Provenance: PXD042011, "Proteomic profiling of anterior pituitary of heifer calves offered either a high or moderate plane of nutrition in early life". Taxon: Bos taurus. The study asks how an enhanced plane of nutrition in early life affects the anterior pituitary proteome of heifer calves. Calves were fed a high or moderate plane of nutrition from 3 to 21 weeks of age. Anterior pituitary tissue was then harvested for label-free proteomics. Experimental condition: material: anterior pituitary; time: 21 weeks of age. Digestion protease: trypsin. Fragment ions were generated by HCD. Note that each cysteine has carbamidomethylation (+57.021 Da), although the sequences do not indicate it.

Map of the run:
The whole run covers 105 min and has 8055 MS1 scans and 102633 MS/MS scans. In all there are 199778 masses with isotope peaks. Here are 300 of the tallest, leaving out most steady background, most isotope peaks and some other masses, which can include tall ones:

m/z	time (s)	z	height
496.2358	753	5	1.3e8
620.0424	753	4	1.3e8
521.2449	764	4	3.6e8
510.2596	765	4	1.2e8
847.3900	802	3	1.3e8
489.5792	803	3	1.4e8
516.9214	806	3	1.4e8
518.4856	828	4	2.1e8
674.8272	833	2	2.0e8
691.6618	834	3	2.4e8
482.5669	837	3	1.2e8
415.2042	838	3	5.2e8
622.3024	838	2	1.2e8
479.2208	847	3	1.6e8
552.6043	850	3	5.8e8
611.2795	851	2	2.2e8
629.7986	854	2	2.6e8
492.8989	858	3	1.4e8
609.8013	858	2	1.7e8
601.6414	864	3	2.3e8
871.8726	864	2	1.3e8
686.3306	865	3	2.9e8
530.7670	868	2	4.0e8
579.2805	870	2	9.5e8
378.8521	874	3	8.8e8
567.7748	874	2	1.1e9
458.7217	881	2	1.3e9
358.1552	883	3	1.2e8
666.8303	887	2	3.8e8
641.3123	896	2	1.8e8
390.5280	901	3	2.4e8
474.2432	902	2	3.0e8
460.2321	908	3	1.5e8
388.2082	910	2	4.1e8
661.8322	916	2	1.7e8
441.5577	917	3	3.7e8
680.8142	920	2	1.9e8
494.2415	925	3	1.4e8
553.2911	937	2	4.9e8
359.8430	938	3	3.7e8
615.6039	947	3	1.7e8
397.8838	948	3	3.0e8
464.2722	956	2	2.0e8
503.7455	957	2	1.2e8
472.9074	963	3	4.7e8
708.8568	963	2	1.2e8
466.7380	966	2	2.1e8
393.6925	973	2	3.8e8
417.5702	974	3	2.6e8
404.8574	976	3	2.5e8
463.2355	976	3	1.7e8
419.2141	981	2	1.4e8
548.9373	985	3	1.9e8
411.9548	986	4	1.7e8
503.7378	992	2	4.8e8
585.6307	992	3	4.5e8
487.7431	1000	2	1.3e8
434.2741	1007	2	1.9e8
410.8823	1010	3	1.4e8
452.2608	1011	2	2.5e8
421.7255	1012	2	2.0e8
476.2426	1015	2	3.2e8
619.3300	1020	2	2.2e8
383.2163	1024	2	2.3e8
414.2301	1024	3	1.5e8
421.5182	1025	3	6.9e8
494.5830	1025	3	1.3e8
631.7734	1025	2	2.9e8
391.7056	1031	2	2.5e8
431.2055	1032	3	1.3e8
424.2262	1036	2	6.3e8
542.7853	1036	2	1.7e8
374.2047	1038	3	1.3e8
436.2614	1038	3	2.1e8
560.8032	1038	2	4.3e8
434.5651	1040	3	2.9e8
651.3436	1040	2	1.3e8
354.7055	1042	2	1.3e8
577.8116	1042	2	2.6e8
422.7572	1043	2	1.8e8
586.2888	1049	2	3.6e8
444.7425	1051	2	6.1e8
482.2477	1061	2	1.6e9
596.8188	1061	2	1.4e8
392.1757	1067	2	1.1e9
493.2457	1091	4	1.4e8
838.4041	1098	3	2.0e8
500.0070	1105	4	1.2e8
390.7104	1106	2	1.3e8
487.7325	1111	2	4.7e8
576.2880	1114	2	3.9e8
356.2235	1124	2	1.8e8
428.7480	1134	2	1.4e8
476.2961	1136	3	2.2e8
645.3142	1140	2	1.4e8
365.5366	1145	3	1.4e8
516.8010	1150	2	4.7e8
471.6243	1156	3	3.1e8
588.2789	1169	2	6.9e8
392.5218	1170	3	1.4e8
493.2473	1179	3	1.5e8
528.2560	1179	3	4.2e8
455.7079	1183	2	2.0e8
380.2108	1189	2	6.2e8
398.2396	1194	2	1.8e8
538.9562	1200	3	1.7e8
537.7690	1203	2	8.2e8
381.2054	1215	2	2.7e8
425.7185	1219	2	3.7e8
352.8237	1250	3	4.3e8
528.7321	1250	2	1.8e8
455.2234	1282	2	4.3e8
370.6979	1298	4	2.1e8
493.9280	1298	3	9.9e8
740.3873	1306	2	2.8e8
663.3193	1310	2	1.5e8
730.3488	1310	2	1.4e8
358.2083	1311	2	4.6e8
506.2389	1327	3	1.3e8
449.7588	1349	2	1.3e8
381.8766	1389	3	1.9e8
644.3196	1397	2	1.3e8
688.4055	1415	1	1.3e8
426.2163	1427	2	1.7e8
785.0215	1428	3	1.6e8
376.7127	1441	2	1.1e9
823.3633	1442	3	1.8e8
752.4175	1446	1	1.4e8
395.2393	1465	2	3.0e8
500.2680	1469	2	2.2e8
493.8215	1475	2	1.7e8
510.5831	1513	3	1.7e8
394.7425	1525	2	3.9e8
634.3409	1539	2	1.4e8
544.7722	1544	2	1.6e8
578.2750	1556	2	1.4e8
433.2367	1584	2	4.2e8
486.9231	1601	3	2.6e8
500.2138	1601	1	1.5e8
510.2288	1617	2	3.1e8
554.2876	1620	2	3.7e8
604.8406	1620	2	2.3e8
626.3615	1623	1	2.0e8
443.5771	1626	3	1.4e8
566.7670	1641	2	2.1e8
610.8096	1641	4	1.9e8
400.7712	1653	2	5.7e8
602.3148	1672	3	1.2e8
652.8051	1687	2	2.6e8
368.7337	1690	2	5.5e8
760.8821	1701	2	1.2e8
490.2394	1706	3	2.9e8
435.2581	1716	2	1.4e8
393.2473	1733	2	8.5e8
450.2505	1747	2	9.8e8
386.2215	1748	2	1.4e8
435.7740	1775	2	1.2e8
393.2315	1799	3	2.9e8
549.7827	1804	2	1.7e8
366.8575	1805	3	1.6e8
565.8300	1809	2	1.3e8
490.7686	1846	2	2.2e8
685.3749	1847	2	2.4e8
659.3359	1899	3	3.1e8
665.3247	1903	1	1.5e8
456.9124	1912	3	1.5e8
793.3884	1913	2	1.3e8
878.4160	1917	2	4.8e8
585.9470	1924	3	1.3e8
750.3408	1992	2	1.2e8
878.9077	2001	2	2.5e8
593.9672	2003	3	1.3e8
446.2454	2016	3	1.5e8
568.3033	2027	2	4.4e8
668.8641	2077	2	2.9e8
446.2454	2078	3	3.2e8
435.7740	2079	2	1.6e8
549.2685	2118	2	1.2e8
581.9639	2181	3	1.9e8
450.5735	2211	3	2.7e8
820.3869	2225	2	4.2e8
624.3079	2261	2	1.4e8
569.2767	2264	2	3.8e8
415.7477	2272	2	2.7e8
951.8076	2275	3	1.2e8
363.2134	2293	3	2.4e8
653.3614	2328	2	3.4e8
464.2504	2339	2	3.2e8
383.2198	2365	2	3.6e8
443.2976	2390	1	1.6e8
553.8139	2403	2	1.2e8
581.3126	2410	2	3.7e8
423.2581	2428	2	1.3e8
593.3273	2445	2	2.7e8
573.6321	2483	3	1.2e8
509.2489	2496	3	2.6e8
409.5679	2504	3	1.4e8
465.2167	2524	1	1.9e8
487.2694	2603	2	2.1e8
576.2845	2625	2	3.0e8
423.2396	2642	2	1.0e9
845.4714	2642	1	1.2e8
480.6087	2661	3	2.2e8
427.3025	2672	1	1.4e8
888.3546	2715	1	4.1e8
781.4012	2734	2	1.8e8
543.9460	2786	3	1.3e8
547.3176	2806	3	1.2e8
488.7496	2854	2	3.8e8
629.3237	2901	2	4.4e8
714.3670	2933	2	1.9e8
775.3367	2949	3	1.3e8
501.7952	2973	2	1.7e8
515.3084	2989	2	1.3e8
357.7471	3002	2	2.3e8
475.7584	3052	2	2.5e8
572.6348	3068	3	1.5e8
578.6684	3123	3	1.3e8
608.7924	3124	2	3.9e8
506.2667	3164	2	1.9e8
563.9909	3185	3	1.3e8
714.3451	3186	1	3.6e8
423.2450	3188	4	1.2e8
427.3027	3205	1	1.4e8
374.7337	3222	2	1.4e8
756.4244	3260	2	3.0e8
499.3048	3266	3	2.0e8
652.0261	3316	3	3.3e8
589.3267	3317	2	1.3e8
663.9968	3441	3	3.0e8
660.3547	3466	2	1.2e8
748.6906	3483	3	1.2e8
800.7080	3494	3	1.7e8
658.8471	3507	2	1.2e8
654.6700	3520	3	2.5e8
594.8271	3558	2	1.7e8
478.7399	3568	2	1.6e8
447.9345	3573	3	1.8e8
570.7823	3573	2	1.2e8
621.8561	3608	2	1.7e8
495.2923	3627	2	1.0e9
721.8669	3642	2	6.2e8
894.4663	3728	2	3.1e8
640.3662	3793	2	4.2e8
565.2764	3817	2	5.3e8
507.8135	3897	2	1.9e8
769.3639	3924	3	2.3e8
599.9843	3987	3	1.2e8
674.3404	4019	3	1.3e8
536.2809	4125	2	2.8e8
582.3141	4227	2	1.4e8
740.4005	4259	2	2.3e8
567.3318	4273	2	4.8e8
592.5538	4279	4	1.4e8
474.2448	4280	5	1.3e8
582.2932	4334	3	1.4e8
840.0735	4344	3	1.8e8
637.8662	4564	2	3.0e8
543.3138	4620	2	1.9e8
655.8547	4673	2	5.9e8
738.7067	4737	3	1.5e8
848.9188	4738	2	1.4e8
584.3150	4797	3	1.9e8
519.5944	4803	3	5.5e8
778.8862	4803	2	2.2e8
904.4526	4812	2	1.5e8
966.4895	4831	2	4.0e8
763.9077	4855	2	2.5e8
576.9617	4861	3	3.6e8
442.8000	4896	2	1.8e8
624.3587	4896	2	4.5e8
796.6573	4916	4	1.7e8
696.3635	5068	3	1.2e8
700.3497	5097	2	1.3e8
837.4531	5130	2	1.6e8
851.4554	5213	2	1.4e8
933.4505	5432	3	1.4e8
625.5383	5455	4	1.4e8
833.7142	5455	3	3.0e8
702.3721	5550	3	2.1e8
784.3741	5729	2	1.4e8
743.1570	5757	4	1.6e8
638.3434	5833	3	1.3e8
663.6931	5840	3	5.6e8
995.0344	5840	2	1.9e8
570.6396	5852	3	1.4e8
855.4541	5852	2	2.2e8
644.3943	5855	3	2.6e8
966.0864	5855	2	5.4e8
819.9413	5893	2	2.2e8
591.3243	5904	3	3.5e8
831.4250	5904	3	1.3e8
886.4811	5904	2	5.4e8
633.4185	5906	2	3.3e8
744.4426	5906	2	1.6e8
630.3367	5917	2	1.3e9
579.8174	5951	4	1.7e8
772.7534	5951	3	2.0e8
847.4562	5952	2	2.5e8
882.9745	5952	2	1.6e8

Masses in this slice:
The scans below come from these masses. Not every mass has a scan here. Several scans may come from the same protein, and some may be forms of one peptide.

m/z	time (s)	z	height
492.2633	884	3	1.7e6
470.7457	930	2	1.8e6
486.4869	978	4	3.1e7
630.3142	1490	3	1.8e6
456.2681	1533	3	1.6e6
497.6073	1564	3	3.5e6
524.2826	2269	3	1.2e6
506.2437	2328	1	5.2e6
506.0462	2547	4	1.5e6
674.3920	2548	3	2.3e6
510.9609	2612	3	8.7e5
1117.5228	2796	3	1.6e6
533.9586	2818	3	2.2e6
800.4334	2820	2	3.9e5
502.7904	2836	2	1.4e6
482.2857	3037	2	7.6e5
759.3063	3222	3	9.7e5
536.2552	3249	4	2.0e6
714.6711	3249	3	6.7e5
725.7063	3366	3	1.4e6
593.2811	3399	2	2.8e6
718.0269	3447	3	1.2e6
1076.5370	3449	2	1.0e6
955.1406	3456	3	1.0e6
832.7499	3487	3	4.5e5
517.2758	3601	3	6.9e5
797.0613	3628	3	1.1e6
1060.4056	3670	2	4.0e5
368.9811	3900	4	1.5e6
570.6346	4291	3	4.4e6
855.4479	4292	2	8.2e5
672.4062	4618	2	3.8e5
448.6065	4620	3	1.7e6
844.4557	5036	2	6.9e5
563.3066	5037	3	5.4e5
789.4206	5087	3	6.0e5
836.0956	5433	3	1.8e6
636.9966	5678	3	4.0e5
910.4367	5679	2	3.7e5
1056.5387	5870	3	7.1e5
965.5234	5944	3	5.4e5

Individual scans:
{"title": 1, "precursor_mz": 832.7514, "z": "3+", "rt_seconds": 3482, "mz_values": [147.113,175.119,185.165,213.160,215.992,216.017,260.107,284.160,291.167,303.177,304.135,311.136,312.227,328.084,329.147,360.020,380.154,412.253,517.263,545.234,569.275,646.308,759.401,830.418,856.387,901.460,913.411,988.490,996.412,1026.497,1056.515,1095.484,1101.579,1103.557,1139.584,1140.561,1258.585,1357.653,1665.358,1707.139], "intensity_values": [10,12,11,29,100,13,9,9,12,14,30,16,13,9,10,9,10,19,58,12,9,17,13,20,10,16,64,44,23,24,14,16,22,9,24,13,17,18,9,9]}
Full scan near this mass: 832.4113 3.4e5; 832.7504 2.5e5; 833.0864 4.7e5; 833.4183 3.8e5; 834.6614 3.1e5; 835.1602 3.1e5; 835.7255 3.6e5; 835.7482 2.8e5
Peak labels: 913.411 [y8+]; 1026.497 [y9+]; 1139.584 [y10+]; 412.253 [b4+]; 1357.653 [b13+]; 1258.585 [b12+]; 303.177 [y2+]; 175.119 [y1+]; 856.387 [y7+]; 284.160 [int PSV]; 569.275 [y4+]
ID: KPSVPETEADGFVLLGDTAHEQR - good
Likely also present: EAQSFISAAIEPESGK [z=2] - 147.113 [y1+]; 291.167 [y3+]; 329.147 [b3+]; 517.263 [y5+]; 830.418 [y8+]; 901.460 [y9+]; 988.490 [y10+]; 1101.579 [y11+]

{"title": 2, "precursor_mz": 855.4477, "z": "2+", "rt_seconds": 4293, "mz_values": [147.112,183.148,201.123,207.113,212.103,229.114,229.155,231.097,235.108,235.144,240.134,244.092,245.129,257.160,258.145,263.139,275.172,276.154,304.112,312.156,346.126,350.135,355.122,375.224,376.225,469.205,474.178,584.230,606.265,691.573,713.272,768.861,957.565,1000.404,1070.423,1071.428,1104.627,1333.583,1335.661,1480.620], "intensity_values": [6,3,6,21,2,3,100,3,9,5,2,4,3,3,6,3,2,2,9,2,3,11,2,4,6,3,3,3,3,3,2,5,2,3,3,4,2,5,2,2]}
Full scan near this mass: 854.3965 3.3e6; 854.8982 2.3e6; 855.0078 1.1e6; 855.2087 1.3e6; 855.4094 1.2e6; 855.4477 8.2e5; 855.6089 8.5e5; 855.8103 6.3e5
Peak labels: 258.145 [y2-H2O+]; 147.112 [y1+]; 375.224 [y3+]; 469.205 [b4+]; 606.265 [b5+]; 1104.627 [y10+]; 276.154 [y2+]; 1335.661 [b12+]; 957.565 [y9+]
ID: TYGFHFTTPALVVEK - good

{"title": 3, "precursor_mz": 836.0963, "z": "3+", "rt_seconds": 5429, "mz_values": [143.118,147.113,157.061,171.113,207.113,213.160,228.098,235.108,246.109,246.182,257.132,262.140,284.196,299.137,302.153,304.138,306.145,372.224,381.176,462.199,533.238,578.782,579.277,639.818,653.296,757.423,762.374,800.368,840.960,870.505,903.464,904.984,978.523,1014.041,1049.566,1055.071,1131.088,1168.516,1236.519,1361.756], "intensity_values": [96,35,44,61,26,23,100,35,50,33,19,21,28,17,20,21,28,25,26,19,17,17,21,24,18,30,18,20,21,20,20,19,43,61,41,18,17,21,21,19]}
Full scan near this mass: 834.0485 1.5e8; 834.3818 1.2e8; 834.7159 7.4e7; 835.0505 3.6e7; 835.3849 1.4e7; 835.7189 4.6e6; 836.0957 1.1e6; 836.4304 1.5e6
Peak labels: 228.098 [b3-H2O+]; 1014.041 [y17++]; 246.109 [b3+]; 157.061 [b2-H2O+]; 978.523 [y16++]; 1049.566 [y18++]; 147.113 [y1+]; 235.108 [int AY]; 246.182 [y2+]; 306.145 [int AYA]; 207.113 [int AY-CO]; 840.960 [y14++]; 904.984 [y15++]; 1361.756 [y12+]; 462.199 [b5-H2O+]; 1131.088 [y19++]; 533.238 [b6-H2O+]
ID: SSAYAAFQYRPPSTWLTAYVVK - good

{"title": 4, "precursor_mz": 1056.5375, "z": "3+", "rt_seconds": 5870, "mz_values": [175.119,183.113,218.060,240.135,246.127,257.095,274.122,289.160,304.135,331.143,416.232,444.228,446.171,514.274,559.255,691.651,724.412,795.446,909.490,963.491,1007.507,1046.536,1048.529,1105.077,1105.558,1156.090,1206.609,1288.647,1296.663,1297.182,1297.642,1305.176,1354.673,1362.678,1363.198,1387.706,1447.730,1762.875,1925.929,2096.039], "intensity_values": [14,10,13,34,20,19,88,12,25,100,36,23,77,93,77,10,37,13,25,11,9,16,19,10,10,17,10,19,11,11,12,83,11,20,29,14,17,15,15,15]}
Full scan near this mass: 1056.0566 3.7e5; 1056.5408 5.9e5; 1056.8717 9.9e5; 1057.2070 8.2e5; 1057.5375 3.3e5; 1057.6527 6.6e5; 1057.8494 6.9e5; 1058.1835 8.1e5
Peak labels: 331.143 [b3+]; 514.274 [y5+]; 274.122 [b2+]; 1305.176 [y24++]; 446.171 [int CGLD]; 559.255 [b5+]; 724.412 [y7+]; 416.232 [a4+]; 909.490 [y9+]; 444.228 [b4+]; 1362.678 [y25++]; 246.127 [a2+]; 1048.529 [y19++]; 1288.647 [y12+]; 1447.730 [y27++]; 1046.536 [y10+]; 2096.039 [y19+]; 1925.929 [y17+]; 1762.875 [y16+]; 1387.706 [y13+]; 175.119 [y1+]; 795.446 [y8+]; 218.060 [int CG]; 289.160 [y3+]; 963.491 [y17++]; 1296.663 [y24-NH3++]; 1105.077 [y20++]
ID: ICGLDPTTTLGIYFEVVNQHNAPIPQGGR - firm

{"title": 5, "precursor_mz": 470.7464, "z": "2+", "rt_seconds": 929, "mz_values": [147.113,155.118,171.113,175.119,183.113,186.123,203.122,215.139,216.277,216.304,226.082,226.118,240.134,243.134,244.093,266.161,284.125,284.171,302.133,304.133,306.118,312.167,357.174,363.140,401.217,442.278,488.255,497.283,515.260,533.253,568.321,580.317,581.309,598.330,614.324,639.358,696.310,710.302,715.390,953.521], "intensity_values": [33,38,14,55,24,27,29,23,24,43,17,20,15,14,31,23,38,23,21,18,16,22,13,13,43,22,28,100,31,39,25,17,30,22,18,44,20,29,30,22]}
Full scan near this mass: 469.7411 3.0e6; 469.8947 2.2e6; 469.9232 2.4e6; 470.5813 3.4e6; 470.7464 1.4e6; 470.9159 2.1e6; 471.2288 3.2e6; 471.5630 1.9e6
Peak labels: 497.283 [y5+]; 175.119 [y1+]; 639.358 [y7+]; 284.125 [b3-H2O+]; 568.321 [y6+]; 312.167 [y3-NH3+]; 302.133 [b3+]; 226.118 [int APG]; 240.134 [int AAP]
ID: DSVAAPAPGR - good

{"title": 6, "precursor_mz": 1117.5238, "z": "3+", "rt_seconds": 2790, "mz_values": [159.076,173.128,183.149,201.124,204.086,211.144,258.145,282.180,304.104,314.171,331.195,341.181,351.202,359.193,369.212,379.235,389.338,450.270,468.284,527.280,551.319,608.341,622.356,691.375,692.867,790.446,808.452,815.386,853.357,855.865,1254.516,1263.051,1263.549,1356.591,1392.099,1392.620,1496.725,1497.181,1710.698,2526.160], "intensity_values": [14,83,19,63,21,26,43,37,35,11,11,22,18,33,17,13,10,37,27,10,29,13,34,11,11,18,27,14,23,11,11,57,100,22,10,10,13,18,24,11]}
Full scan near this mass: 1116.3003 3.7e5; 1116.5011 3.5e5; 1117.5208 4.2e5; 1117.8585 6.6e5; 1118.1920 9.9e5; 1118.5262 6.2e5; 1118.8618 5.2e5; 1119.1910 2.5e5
Peak labels: 1263.549 [y24++ iso1]; 173.128 [a2+]; 201.124 [b2+]; 1263.051 [y24++]; 258.145 [b3+]; 282.180 [int PLA]; 622.356 [b7-H2O+]; 359.193 [b4+]; 551.319 [b6-H2O+]; 808.452 [b9-H2O+]; 468.284 [int PLASV]; 211.144 [int PL]; 1710.698 [y15+]; 853.357 [y7+]; 341.181 [b4-H2O+]; 183.149 [int PL-CO]; 369.212 [int GTPL]; 159.076 [int GT]; 855.865 [y15++]; 331.195 [a4+]
ID: TVGTPLASVPGSTNTGTVPGSERESDSMETEEK - tentative

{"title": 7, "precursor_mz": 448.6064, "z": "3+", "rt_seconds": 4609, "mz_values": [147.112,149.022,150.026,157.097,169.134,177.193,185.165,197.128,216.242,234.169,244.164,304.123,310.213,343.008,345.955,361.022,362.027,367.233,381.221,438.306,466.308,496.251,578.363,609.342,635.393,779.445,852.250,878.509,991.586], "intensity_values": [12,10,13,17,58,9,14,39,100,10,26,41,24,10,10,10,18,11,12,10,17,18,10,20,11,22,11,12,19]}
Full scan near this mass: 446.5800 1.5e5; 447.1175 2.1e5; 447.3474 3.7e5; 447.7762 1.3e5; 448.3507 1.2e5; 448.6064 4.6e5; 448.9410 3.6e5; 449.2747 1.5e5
Peak labels: 244.164 [y2+]; 310.213 [int PVL]; 779.445 [y7+]; 609.342 [y5+]; 991.586 [y9+]; 496.251 [y4+]; 466.308 [b5+]; 157.097 [b2+]; 878.509 [y8+]; 381.221 [y3+]; 147.112 [y1+]; 635.393 [y12-NH3++]; 438.306 [a5+]
ID: GVPVLVGLLDHPK - firm

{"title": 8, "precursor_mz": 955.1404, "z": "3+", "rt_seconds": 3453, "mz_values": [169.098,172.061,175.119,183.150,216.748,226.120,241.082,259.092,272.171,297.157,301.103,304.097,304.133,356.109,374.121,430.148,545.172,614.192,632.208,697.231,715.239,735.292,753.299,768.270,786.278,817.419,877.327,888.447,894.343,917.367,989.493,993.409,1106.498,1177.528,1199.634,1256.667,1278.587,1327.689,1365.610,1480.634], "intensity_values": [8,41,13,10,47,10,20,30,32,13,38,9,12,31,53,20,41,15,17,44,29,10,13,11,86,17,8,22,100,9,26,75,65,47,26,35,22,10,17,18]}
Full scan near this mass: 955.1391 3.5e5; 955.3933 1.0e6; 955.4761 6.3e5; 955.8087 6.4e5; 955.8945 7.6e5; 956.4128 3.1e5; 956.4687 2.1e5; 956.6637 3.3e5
Peak labels: 1256.667 [y12+]; 1199.634 [y11+]; 989.493 [y9+]; 888.447 [y8+]; 817.419 [y7+]; 175.119 [y1+]; 753.299 [b8-H2O+]; 1327.689 [y13+]
ID: TSSSSYSAPQAPALSTAGPITANSEQIAR - good

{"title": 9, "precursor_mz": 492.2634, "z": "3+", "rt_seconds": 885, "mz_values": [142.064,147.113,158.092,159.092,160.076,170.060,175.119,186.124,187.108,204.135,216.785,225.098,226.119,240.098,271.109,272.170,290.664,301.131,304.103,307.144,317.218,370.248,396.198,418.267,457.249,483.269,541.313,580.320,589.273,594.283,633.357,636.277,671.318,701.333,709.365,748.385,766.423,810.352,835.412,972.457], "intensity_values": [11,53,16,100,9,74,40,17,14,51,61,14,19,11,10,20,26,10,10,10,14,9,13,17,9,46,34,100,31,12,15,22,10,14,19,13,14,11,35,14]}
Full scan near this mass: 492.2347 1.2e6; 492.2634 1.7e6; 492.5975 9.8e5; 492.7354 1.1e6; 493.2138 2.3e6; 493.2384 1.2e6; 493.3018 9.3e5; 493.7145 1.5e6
Peak labels: 580.320 [y5+]; 483.269 [y4+]; 175.119 [y1+]; 541.313 [b6+]; 290.664 [y5++]; 272.170 [y2+]; 709.365 [y6+]; 158.092 [y1-NH3+]; 766.423 [b8+]; 370.248 [b3+]
ID: KLQGGGPQEPPNPR - firm

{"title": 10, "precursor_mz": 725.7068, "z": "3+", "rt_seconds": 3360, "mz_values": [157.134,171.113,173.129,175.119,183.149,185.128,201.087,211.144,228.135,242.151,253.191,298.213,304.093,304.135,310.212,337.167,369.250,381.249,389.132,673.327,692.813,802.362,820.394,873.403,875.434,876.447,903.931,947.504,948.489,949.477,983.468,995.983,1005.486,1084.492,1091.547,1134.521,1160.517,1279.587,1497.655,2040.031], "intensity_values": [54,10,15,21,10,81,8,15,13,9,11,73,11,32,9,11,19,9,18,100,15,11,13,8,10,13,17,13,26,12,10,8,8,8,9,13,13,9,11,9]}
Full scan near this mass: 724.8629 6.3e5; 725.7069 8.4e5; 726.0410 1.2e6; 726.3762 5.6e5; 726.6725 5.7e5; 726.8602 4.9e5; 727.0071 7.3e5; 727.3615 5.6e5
Peak labels: 673.327 [y6+]; 185.128 [b2+]; 298.213 [b3+]; 157.134 [a2+]; 175.119 [y1+]; 369.250 [b4+]; 903.931 [y17++]; 211.144 [int PL]; 1160.517 [y11+]; 337.167 [y6++]; 802.362 [y7+]; 1497.655 [y14+]; 171.113 [int VA]; 183.149 [int PL-CO]; 381.249 [int APLV]; 310.212 [int PLV]; 873.403 [y8+]; 201.087 [int EA]
ID: ALLAPLVAHEASEAEPGSQER - good

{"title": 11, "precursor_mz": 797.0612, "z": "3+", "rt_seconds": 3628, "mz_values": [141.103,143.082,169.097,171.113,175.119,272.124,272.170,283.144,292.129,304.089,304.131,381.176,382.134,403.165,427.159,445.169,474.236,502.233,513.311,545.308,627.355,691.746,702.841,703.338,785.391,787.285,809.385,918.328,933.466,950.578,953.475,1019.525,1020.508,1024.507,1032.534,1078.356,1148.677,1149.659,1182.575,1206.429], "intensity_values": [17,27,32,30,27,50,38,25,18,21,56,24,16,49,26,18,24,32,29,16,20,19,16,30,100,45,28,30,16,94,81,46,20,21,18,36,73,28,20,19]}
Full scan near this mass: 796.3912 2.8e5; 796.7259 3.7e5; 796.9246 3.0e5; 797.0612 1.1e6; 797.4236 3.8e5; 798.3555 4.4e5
Peak labels: 785.391 [y8+]; 953.475 [y10+]; 272.124 [b3+]; 403.165 [b4+]; 502.233 [b5+]; 703.338 [y15++ iso1]; 175.119 [y1+]; 143.082 [b2+]; 474.236 [a5+]; 381.176 [int PPAD]; 1024.507 [y11+]; 702.841 [y15++]
ID: AAEMVPSLPSPPADAPAPASNPSGR at M+2 - good

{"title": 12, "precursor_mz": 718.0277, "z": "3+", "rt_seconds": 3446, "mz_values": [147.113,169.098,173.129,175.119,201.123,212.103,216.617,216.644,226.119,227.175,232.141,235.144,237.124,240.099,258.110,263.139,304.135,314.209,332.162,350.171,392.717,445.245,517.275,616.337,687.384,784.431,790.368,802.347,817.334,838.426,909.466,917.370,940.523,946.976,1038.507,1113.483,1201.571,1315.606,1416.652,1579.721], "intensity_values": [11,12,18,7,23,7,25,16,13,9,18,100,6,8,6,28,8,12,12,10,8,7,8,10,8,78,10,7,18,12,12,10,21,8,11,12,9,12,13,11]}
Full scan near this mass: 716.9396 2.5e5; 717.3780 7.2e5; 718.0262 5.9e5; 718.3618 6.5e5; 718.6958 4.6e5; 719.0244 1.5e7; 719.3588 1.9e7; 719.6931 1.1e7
Peak labels: 784.431 [y8+]; 940.523 [y10+]; 817.334 [b7+]; 232.141 [y2+]; 1113.483 [b10+]; 616.337 [y6+]; 517.275 [y5+]; 392.717 [y8++]; 687.384 [y7+]; 212.103 [b2+]; 175.119 [y1+]
ID: NPPTYEDPQAVGVPAVAVDGR - firm

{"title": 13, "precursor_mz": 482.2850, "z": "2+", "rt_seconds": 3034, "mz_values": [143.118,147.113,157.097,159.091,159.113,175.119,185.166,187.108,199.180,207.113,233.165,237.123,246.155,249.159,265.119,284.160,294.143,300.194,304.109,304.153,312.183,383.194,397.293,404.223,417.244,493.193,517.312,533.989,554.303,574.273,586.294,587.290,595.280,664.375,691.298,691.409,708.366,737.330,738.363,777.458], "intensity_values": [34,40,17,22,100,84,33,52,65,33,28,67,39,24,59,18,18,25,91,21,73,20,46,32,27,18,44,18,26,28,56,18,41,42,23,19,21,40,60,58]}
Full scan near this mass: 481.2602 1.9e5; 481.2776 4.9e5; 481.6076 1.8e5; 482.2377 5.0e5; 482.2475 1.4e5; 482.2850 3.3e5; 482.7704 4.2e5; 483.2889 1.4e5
Peak labels: 159.113 [a2+]; 175.119 [y1+]; 777.458 [y6+]; 187.108 [b2+]; 517.312 [y4+]; 664.375 [y5+]; 404.223 [y3+]; 300.194 [b3+]
ID: SVLFITQR - firm

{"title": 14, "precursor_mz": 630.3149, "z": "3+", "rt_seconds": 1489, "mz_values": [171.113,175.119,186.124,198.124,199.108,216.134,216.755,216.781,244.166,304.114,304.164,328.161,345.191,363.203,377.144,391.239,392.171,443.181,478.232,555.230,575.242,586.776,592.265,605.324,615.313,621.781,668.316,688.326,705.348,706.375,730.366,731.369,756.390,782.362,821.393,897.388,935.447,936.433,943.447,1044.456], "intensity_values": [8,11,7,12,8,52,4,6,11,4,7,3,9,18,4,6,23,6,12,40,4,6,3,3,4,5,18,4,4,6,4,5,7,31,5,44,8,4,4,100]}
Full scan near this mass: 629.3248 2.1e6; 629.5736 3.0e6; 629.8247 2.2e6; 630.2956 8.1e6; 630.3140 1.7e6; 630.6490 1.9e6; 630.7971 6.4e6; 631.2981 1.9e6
Peak labels: 244.166 [y2+]; 935.447 [y8+]; 756.390 [b7+]; 186.124 [b2+]; 391.239 [y3+]; 706.375 [y6+]; 821.393 [y7+]; 605.324 [y5+]
ID: GKKPTEDPTNDTVDFPK - good

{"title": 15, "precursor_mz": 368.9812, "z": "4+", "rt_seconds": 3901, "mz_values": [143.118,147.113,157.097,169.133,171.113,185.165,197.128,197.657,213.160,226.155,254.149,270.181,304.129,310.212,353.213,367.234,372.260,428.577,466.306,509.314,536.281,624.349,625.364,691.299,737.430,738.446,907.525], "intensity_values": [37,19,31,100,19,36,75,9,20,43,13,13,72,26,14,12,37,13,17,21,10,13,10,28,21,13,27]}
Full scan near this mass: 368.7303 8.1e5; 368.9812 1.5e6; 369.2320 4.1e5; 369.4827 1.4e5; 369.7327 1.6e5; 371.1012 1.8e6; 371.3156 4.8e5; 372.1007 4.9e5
Peak labels: 226.155 [a3+]; 372.260 [y3+]; 157.097 [b2+]; 907.525 [y8+]; 310.212 [int PVL]; 737.430 [y6+]; 509.314 [y4+]; 147.113 [y1+]; 466.306 [b5+]; 353.213 [b4+]; 254.149 [b3+]; 270.181 [int LVG]; 624.349 [y5+]
ID: GVPVLVGLLDHPKK at M+1 - firm

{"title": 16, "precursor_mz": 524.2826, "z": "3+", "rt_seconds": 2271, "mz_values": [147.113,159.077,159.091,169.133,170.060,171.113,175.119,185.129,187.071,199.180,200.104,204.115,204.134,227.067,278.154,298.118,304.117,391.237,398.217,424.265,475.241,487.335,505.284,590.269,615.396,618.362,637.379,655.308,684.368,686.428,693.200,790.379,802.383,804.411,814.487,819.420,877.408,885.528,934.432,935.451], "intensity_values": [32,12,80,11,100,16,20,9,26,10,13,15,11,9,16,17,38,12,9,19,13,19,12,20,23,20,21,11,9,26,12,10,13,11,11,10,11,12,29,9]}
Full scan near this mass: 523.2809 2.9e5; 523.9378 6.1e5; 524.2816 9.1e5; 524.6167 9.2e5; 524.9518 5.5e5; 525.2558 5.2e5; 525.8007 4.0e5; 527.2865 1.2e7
Peak labels: 159.091 [imm W]; 147.113 [y1+]; 686.428 [y6+]; 615.396 [y5+]; 487.335 [y4+]; 298.118 [b2-NH3+]; 885.528 [y8+]; 814.487 [y7+]; 684.368 [y12-NH3++]
ID: WQEELAQAQALRK - firm

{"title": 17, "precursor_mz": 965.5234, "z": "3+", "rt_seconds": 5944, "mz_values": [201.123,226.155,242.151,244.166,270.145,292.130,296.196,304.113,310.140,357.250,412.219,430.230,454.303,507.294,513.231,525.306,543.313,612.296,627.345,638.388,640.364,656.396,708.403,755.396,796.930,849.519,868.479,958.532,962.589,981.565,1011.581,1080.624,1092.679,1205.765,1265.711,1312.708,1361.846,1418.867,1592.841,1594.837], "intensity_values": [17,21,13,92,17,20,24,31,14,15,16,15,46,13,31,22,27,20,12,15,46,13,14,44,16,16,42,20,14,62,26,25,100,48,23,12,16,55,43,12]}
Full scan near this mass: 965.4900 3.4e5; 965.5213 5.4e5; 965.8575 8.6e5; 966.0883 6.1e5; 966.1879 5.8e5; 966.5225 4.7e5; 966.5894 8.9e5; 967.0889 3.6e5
Peak labels: 244.166 [y2+]; 981.565 [y9+]; 640.364 [y6+]; 454.303 [y4+]; 755.396 [y7+]; 1592.841 [y15+]; 868.479 [y8+]; 513.231 [int PTEGQ]; 543.313 [b6+]; 1011.581 [b10+]; 1080.624 [y10+]; 1265.711 [y12+]; 525.306 [b6-H2O+]; 226.155 [y2-H2O+]; 612.296 [int PTEGQV]; 292.130 [int YQ]; 270.145 [b3-H2O+]; 796.930 [y15++]; 412.219 [b5-H2O+]; 430.230 [b5+]; 357.250 [y3+]; 638.388 [b7-H2O+]; 242.151 [int LQ]; 656.396 [b7+]
ID: STVAALLQNLYQPTEGQVLLDGEPLPK - firm
Likely also present: VTIAQGGVLPNIQAVLLPK [z=2] - 201.123 [b2+]; 627.345 [b7+]; 1092.679 [y10+]; 1205.765 [y11+]; 1361.846 [y13+]; 1418.867 [y14+]

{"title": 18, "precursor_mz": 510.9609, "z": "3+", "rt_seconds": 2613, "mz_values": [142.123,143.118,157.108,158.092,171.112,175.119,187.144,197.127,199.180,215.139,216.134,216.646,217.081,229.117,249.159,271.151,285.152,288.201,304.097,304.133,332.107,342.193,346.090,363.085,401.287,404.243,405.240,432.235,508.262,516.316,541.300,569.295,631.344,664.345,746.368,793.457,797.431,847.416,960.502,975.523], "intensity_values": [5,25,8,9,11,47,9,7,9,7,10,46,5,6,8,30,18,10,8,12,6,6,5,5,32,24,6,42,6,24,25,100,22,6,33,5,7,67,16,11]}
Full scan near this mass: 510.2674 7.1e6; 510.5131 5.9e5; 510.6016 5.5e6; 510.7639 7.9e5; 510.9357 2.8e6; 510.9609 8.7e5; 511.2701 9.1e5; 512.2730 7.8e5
Peak labels: 175.119 [y1+]; 143.118 [a2+]; 631.344 [y12++]; 975.523 [y9+]; 171.112 [b2+]; 158.092 [y1-NH3+]; 157.108 [y1-H2O+]; 664.345 [y6+]
ID: GLVASKPTLATMSVR - good

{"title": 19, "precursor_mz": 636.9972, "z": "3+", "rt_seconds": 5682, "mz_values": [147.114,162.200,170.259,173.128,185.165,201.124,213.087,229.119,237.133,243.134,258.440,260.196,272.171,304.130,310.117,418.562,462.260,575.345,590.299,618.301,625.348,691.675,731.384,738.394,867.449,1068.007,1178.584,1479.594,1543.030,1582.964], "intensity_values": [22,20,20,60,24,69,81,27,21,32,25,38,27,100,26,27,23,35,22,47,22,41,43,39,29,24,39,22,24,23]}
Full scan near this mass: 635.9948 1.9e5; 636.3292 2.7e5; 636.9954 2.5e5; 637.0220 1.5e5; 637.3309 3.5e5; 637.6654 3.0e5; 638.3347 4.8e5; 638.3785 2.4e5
Peak labels: 618.301 [b5+]; 731.384 [b6+]; 738.394 [y6+]; 1178.584 [y10+]; 260.196 [y2+]; 575.345 [y5+]; 867.449 [y7+]; 462.260 [y4+]; 147.114 [y1+]; 237.133 [b2+]
ID: VHSFFIPDVEYLSDLK - firm

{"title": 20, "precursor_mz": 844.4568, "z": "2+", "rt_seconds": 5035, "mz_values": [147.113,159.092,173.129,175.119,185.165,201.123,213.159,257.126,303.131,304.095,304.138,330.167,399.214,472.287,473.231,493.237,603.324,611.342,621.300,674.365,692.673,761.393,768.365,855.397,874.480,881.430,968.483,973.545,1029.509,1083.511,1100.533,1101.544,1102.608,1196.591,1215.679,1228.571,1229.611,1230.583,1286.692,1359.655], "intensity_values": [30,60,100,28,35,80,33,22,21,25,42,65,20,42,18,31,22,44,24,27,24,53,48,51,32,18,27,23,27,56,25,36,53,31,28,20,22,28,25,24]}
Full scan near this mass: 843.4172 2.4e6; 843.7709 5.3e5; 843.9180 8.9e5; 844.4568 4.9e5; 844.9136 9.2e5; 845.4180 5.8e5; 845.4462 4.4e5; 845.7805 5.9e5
Peak labels: 761.393 [y7+]; 1102.608 [y10+]; 472.287 [y4+]; 874.480 [y8+]; 1215.679 [y11+]; 175.119 [y1+]; 674.365 [y6+]; 1286.692 [y12+]; 973.545 [y9+]; 603.324 [y5+]; 303.131 [b3+]; 473.231 [b5+]
ID: SSQVAIEVLSAMPTVR - firm
Likely also present: SLEYLDLSFNQMTK [z=2] - 147.113 [y1+]; 201.123 [b2+]; 330.167 [b3+]; 621.300 [y5+]; 768.365 [y6+]; 855.397 [y7+]; 968.483 [y8+]; 1083.511 [y9+]; 1196.591 [y10+]; 1359.655 [y11+]

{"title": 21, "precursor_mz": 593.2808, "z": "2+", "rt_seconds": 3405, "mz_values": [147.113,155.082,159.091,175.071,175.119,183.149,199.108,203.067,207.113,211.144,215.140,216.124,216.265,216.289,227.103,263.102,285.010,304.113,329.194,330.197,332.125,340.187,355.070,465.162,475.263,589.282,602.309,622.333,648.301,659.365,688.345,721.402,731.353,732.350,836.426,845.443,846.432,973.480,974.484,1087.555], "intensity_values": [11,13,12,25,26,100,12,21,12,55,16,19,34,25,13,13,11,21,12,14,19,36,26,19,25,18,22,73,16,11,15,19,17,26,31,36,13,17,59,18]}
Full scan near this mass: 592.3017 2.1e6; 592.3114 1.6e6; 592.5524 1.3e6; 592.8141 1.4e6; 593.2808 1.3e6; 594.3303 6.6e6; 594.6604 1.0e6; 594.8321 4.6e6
Peak labels: 622.333 [y5+]; 836.426 [y7+]; 175.119 [y1+]; 175.071 [a2+]; 475.263 [y4+]; 203.067 [b2+]; 332.125 [b3-H2O+]; 465.162 [b4+]; 721.402 [y6+]
ID: DSFDVFAQTR - firm
Likely also present: PLELELCPGR [z=2] - 211.144 [b2+]; 329.194 [y3+]; 340.187 [b3+]; 602.309 [y5+]; 731.353 [y6+]; 973.480 [y8+]

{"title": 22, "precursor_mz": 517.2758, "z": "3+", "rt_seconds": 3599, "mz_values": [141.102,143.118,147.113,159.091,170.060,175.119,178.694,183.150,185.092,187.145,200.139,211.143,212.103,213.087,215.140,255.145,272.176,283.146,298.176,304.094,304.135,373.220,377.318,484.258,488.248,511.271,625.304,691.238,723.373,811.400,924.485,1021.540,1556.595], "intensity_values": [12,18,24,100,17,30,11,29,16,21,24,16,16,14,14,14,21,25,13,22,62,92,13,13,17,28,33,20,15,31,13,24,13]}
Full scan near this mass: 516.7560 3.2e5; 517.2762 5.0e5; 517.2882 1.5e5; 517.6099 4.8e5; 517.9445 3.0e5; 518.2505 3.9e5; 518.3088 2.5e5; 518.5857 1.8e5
Peak labels: 159.091 [imm W]; 373.220 [y3+]; 625.304 [y5+]; 811.400 [y7+]; 175.119 [y1+]; 183.150 [int PL-CO]; 511.271 [y9++]; 1021.540 [y9+]; 187.145 [int TL-CO]; 488.248 [y4+]; 211.143 [int PL]; 212.103 [b2-H2O+]; 215.140 [int TL]; 213.087 [b2-NH3+]; 298.176 [int PLS]; 924.485 [y8+]
ID: QTLWPLSVHDPTR - firm

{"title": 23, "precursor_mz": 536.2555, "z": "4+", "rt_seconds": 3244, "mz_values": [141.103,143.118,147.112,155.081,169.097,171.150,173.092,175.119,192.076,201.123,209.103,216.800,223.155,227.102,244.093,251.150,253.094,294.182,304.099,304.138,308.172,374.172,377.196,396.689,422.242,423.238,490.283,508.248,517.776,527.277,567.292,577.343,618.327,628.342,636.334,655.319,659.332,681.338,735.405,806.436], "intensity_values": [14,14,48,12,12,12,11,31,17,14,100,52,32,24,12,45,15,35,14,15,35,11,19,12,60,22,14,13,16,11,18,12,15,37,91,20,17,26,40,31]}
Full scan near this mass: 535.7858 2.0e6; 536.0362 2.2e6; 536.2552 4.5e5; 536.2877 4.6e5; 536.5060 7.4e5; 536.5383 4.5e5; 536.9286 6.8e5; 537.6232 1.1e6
Peak labels: 147.112 [y1+]; 251.150 [b2+]; 223.155 [a2+]; 681.338 [y5+]; 655.319 [b5+]; 567.292 [y4+]; 508.248 [b4+]; 396.689 [b6++]
ID: HLQEFHVNGFDHNFCLK - good
Likely also present: AHVGKPAPEFQATAVVDGAFK [z=4] - 209.103 [b2+]; 294.182 [y2+]; 308.172 [b3+]; 422.242 [y4+]; 636.334 [y6+]; 735.405 [y7+]; 806.436 [y8+]

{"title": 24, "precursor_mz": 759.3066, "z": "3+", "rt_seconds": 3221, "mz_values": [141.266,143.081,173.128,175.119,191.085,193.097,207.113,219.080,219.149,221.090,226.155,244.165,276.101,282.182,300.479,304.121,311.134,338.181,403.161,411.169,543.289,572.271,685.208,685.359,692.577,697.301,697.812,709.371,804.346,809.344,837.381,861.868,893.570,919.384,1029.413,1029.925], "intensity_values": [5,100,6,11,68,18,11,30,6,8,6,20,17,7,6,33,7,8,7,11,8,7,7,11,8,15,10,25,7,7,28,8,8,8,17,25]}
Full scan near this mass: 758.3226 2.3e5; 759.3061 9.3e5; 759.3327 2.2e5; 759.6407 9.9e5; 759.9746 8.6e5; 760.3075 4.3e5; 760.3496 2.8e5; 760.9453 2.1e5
Peak labels: 191.085 [a2+]; 219.080 [b2+]; 709.371 [y6+]; 1029.413 [y18++]; 276.101 [b3+]; 697.301 [y12++]; 175.119 [y1+]; 861.868 [y15++]; 919.384 [y16++]; 804.346 [y14++]
ID: SMGYDDVDYGMMSDYGTGRR - good

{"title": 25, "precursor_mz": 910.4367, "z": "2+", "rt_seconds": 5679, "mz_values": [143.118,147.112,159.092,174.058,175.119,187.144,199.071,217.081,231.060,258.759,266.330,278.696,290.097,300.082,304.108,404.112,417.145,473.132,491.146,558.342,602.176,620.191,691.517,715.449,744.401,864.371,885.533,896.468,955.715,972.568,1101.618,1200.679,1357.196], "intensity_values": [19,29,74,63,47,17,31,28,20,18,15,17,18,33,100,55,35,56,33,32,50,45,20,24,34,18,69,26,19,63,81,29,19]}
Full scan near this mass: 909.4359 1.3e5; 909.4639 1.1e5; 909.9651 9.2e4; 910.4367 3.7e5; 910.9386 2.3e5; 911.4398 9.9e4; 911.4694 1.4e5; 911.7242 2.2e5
Peak labels: 1101.618 [y11+]; 885.533 [y9+]; 972.568 [y10+]; 174.058 [b1+]; 473.132 [b4-H2O+]; 404.112 [b3+]; 602.176 [b5-H2O+]; 620.191 [b5+]; 491.146 [b4+]; 199.071 [int SE-H2O]; 147.112 [y1+]; 1200.679 [y12+]; 217.081 [int SE]; 231.060 [int DD]
ID: (+42.01)-MDDSEVESPASILASVK - firm

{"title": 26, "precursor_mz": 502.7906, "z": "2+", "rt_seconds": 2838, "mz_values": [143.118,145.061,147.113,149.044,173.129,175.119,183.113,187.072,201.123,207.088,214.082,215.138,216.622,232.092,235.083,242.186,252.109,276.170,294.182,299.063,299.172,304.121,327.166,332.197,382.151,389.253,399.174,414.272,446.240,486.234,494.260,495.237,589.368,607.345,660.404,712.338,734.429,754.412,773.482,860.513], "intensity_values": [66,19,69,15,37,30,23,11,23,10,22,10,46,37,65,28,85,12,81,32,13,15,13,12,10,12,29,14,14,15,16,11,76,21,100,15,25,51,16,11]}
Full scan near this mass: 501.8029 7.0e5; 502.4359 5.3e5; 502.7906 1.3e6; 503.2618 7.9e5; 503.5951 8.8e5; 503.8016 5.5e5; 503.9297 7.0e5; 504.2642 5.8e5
Peak labels: 660.404 [y6+]; 589.368 [y5+]; 232.092 [b3+]; 175.119 [y1+]; 214.082 [b3-H2O+]; 145.061 [b2+]; 773.482 [y7+]; 327.166 [b4-H2O+]; 389.253 [y3+]; 860.513 [y8+]
ID: SGSLASLTLR - firm

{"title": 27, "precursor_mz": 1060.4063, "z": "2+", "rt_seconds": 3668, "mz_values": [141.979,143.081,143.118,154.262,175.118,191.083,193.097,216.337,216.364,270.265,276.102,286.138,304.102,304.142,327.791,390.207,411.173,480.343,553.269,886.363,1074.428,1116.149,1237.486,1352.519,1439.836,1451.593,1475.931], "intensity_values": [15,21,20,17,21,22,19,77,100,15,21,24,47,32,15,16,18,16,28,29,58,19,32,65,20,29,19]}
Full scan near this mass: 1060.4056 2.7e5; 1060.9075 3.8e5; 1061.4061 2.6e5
Relative to scan 24, the neutral mass is about 156.10 Da lighter. Shared peaks include that scan's b3+ and y1+. Shifted by that mass: scan 24's y6+ to 553.269 (y5+ here).
Peak labels: 1352.519 [y12+]; 1074.428 [y10+]; 1237.486 [y11+]; 886.363 [y8+]; 1451.593 [y13+]; 553.269 [y5+]; 191.083 [a2+]; 175.118 [y1+]; 276.102 [b3+]; 390.207 [y4+]
ID: SMGYDDVDYGMMSDYGTGR - firm

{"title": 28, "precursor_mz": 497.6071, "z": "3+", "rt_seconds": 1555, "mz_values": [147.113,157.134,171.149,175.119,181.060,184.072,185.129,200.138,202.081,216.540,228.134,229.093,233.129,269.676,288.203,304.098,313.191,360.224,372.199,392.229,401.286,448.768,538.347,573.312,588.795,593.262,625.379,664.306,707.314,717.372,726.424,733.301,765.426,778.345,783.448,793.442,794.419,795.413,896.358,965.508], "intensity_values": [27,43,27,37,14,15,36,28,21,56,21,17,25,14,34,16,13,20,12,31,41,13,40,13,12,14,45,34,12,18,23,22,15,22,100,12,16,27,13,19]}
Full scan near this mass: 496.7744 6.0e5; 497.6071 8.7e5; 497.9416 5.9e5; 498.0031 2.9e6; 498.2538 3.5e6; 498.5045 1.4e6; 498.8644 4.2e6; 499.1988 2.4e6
Peak labels: 157.134 [a2+]; 185.129 [b2+]; 147.113 [y1+]; 360.224 [y4+]; 965.508 [y10+]; 794.419 [b8+]; 588.795 [y12-NH3++]
ID: LAINNGPNSLHGGVK - good
Likely also present: AGSRYENSNNLGTSHLLR [z=4] - 175.119 [y1+]; 288.203 [y2+]; 372.199 [b4+]; 401.286 [y3+]; 538.347 [y4+]; 625.379 [y5+]; 664.306 [b6+]; 726.424 [y6+]; 778.345 [b7+]; 783.448 [y7+]

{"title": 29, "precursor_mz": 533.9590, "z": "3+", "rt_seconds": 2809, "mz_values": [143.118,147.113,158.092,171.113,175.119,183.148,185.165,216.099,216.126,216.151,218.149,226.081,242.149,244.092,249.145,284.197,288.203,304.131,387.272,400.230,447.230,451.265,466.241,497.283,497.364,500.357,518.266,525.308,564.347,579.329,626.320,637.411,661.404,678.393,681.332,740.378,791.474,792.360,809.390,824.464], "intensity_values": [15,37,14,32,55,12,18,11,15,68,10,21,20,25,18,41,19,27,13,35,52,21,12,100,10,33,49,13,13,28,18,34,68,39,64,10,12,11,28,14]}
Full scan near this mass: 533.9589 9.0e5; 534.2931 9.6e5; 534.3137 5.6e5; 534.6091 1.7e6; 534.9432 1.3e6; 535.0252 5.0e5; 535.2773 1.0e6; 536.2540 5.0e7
Peak labels: 681.332 [y6+]; 175.119 [y1+]; 447.230 [y4+]; 518.266 [y5+]; 678.393 [b6+]; 579.329 [b5+]; 809.390 [y7+]; 451.265 [b8-H2O++]; 158.092 [y1-NH3+]; 791.474 [b7+]; 466.241 [b4+]; 792.360 [y7-NH3+]
ID: TLHNLVIQYASQGR - firm

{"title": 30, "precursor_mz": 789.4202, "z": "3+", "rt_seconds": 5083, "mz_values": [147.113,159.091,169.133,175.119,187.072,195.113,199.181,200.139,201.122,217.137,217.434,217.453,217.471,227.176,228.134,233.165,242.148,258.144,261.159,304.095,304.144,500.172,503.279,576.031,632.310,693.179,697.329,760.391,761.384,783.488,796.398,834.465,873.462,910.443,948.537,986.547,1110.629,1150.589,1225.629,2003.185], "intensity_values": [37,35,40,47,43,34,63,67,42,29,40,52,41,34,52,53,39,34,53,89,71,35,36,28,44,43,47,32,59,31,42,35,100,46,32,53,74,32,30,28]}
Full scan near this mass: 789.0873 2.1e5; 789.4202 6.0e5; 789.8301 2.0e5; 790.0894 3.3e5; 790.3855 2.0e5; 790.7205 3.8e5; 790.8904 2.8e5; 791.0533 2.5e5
Peak labels: 873.462 [y7+]; 986.547 [y8+]; 697.329 [b6+]; 910.443 [b8+]; 796.398 [b7+]; 147.113 [y1+]; 503.279 [y4+]; 258.144 [y2-H2O+]
ID: VMDTHLVNIQEVILQENLEK at M+1 - good

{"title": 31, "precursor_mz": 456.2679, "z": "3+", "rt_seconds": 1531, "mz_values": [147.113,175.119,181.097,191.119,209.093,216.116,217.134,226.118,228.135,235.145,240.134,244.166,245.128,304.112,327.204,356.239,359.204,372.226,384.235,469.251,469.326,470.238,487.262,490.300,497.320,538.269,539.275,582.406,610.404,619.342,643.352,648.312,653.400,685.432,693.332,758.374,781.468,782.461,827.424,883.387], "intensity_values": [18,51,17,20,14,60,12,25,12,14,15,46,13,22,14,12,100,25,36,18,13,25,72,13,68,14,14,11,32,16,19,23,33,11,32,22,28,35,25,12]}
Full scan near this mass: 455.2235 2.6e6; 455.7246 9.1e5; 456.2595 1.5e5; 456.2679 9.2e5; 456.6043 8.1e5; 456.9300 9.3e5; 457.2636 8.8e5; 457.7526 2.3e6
Peak labels: 359.204 [y3+]; 487.262 [y4+]; 497.320 [b4+]; 175.119 [y1+]; 384.235 [b3+]; 610.404 [b5+]; 781.468 [b7+]; 226.118 [int QP]; 470.238 [y4-NH3+]; 643.352 [y6+]; 469.251 [y4-H2O+]; 469.326 [a4+]; 245.128 [y2-NH3+]; 228.135 [int QV]; 356.239 [a3+]; 582.406 [a5+]
ID: RQVLLNGVQPSR - firm

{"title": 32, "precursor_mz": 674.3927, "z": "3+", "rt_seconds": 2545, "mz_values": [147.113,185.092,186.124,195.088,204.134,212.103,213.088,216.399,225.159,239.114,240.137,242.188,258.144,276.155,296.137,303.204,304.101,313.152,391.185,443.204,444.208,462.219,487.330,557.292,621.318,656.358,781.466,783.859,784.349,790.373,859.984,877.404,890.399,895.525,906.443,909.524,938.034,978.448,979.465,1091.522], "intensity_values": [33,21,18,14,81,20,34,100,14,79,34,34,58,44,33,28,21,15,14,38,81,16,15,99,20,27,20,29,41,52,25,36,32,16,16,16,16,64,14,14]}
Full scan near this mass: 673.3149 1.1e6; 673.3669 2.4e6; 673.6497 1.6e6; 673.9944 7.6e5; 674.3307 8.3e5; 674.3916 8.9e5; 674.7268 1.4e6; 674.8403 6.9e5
Peak labels: 204.134 [y2+]; 147.113 [y1+]; 303.204 [y3+]; 656.358 [y7-NH3+]; 859.984 [b16++]; 781.466 [b7+]; 186.124 [y2-H2O+]; 909.524 [b17++]; 938.034 [b18++]; 487.330 [y5+]
ID: RQVLLNGVQPSRADALVGK - good

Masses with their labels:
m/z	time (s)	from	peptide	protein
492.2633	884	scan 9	KLQGGGPQEPPNPR	KLC2
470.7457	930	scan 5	DSVAAPAPGR	ARHGAP17
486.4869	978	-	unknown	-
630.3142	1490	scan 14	GKKPTEDPTNDTVDFPK	CTNND1
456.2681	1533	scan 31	RQVLLNGVQPSR	C3
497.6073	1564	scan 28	LAINNGPNSLHGGVK	GALM
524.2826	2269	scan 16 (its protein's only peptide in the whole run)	WQEELAQAQALRK	FBXW8 (rests on one peptide)
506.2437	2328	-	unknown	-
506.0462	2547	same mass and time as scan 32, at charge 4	RQVLLNGVQPSRADALVGK	C3
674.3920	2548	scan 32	RQVLLNGVQPSRADALVGK	C3
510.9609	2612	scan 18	GLVASKPTLATMSVR	NISCH
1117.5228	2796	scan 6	TVGTPLASVPGSTNTGTVPGSERESDSMETEEK (uncertain)	PSMD1, if the peptide is right
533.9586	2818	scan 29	TLHNLVIQYASQGR	KLC2
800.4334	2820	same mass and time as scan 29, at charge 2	TLHNLVIQYASQGR	KLC2
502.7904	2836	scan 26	SGSLASLTLR	TAP1
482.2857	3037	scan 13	SVLFITQR	TAP1
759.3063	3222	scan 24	SMGYDDVDYGMMSDYGTGRR	CTNND1
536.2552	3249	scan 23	HLQEFHVNGFDHNFCLK	GALM
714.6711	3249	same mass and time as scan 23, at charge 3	HLQEFHVNGFDHNFCLK	GALM
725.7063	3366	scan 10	ALLAPLVAHEASEAEPGSQER	KLC2
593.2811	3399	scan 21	DSFDVFAQTR	TOM1L2
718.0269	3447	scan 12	NPPTYEDPQAVGVPAVAVDGR	TOM1L2
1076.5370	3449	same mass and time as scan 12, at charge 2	NPPTYEDPQAVGVPAVAVDGR	TOM1L2
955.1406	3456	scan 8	TSSSSYSAPQAPALSTAGPITANSEQIAR	TOM1L2
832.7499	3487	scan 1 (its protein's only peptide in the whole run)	KPSVPETEADGFVLLGDTAHEQR	UMAD1 (rests on one peptide)
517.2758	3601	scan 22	QTLWPLSVHDPTR	TPRG1L
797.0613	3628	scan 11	AAEMVPSLPSPPADAPAPASNPSGR at M+2	TOM1L2
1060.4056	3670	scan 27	SMGYDDVDYGMMSDYGTGR	CTNND1
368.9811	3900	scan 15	GVPVLVGLLDHPKK at M+1	CTNND1
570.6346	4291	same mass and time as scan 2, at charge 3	TYGFHFTTPALVVEK	DYNC1LI2
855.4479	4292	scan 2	TYGFHFTTPALVVEK	DYNC1LI2
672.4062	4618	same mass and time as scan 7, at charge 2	GVPVLVGLLDHPK	CTNND1
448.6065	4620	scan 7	GVPVLVGLLDHPK	CTNND1
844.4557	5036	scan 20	SSQVAIEVLSAMPTVR	TAP1
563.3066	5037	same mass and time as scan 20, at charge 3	SSQVAIEVLSAMPTVR	TAP1
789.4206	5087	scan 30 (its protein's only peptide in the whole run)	VMDTHLVNIQEVILQENLEK at M+1	TBC1D5 (rests on one peptide)
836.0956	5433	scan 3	SSAYAAFQYRPPSTWLTAYVVK	C3
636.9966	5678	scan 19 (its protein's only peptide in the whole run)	VHSFFIPDVEYLSDLK	ZNF622 (rests on one peptide)
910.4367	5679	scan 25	(+42.01)-MDDSEVESPASILASVK	CTNND1
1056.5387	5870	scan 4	ICGLDPTTTLGIYFEVVNQHNAPIPQGGR	SEC23B
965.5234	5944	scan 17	STVAALLQNLYQPTEGQVLLDGEPLPK	TAP1

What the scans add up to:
- Scans 3, 31 and 32: 3 peptides of Complement C3 (C3, Q2UVX4). These scans cover residues 303-321 and 1062-1083 of its 1661 residues.
- Scans 7, 14, 15, 24, 25 and 27: 6 peptides of Catenin delta 1 (CTNND1, A0ABI0NUK1). These scans cover residues 1-17, 288-307, 409-422 and 626-642 of its 983 residues.
- Scans 8, 11, 12 and 21: 4 peptides of Target of myb1 like 2 membrane trafficking protein (TOM1L2, A0AAA9SAI1). These scans cover residues 220-248, 446-455, 464-484 and 534-558 of its 571 residues.
- Scans 9, 10 and 29: 3 peptides of Kinesin light chain (KLC2, F6R262). These scans cover residues 37-57, 200-213 and 563-576 of its 624 residues.
- Scans 13, 17, 20 and 26: 4 peptides of Antigen peptide transporter 1 (TAP1, A6QPZ6). These scans cover residues 363-378, 491-500, 545-571 and 695-702 of its 750 residues.
- Scans 23 and 28: 2 peptides of Galactose mutarotase (GALM, Q5EA79). These scans cover residues 97-111 and 233-249 of its 342 residues.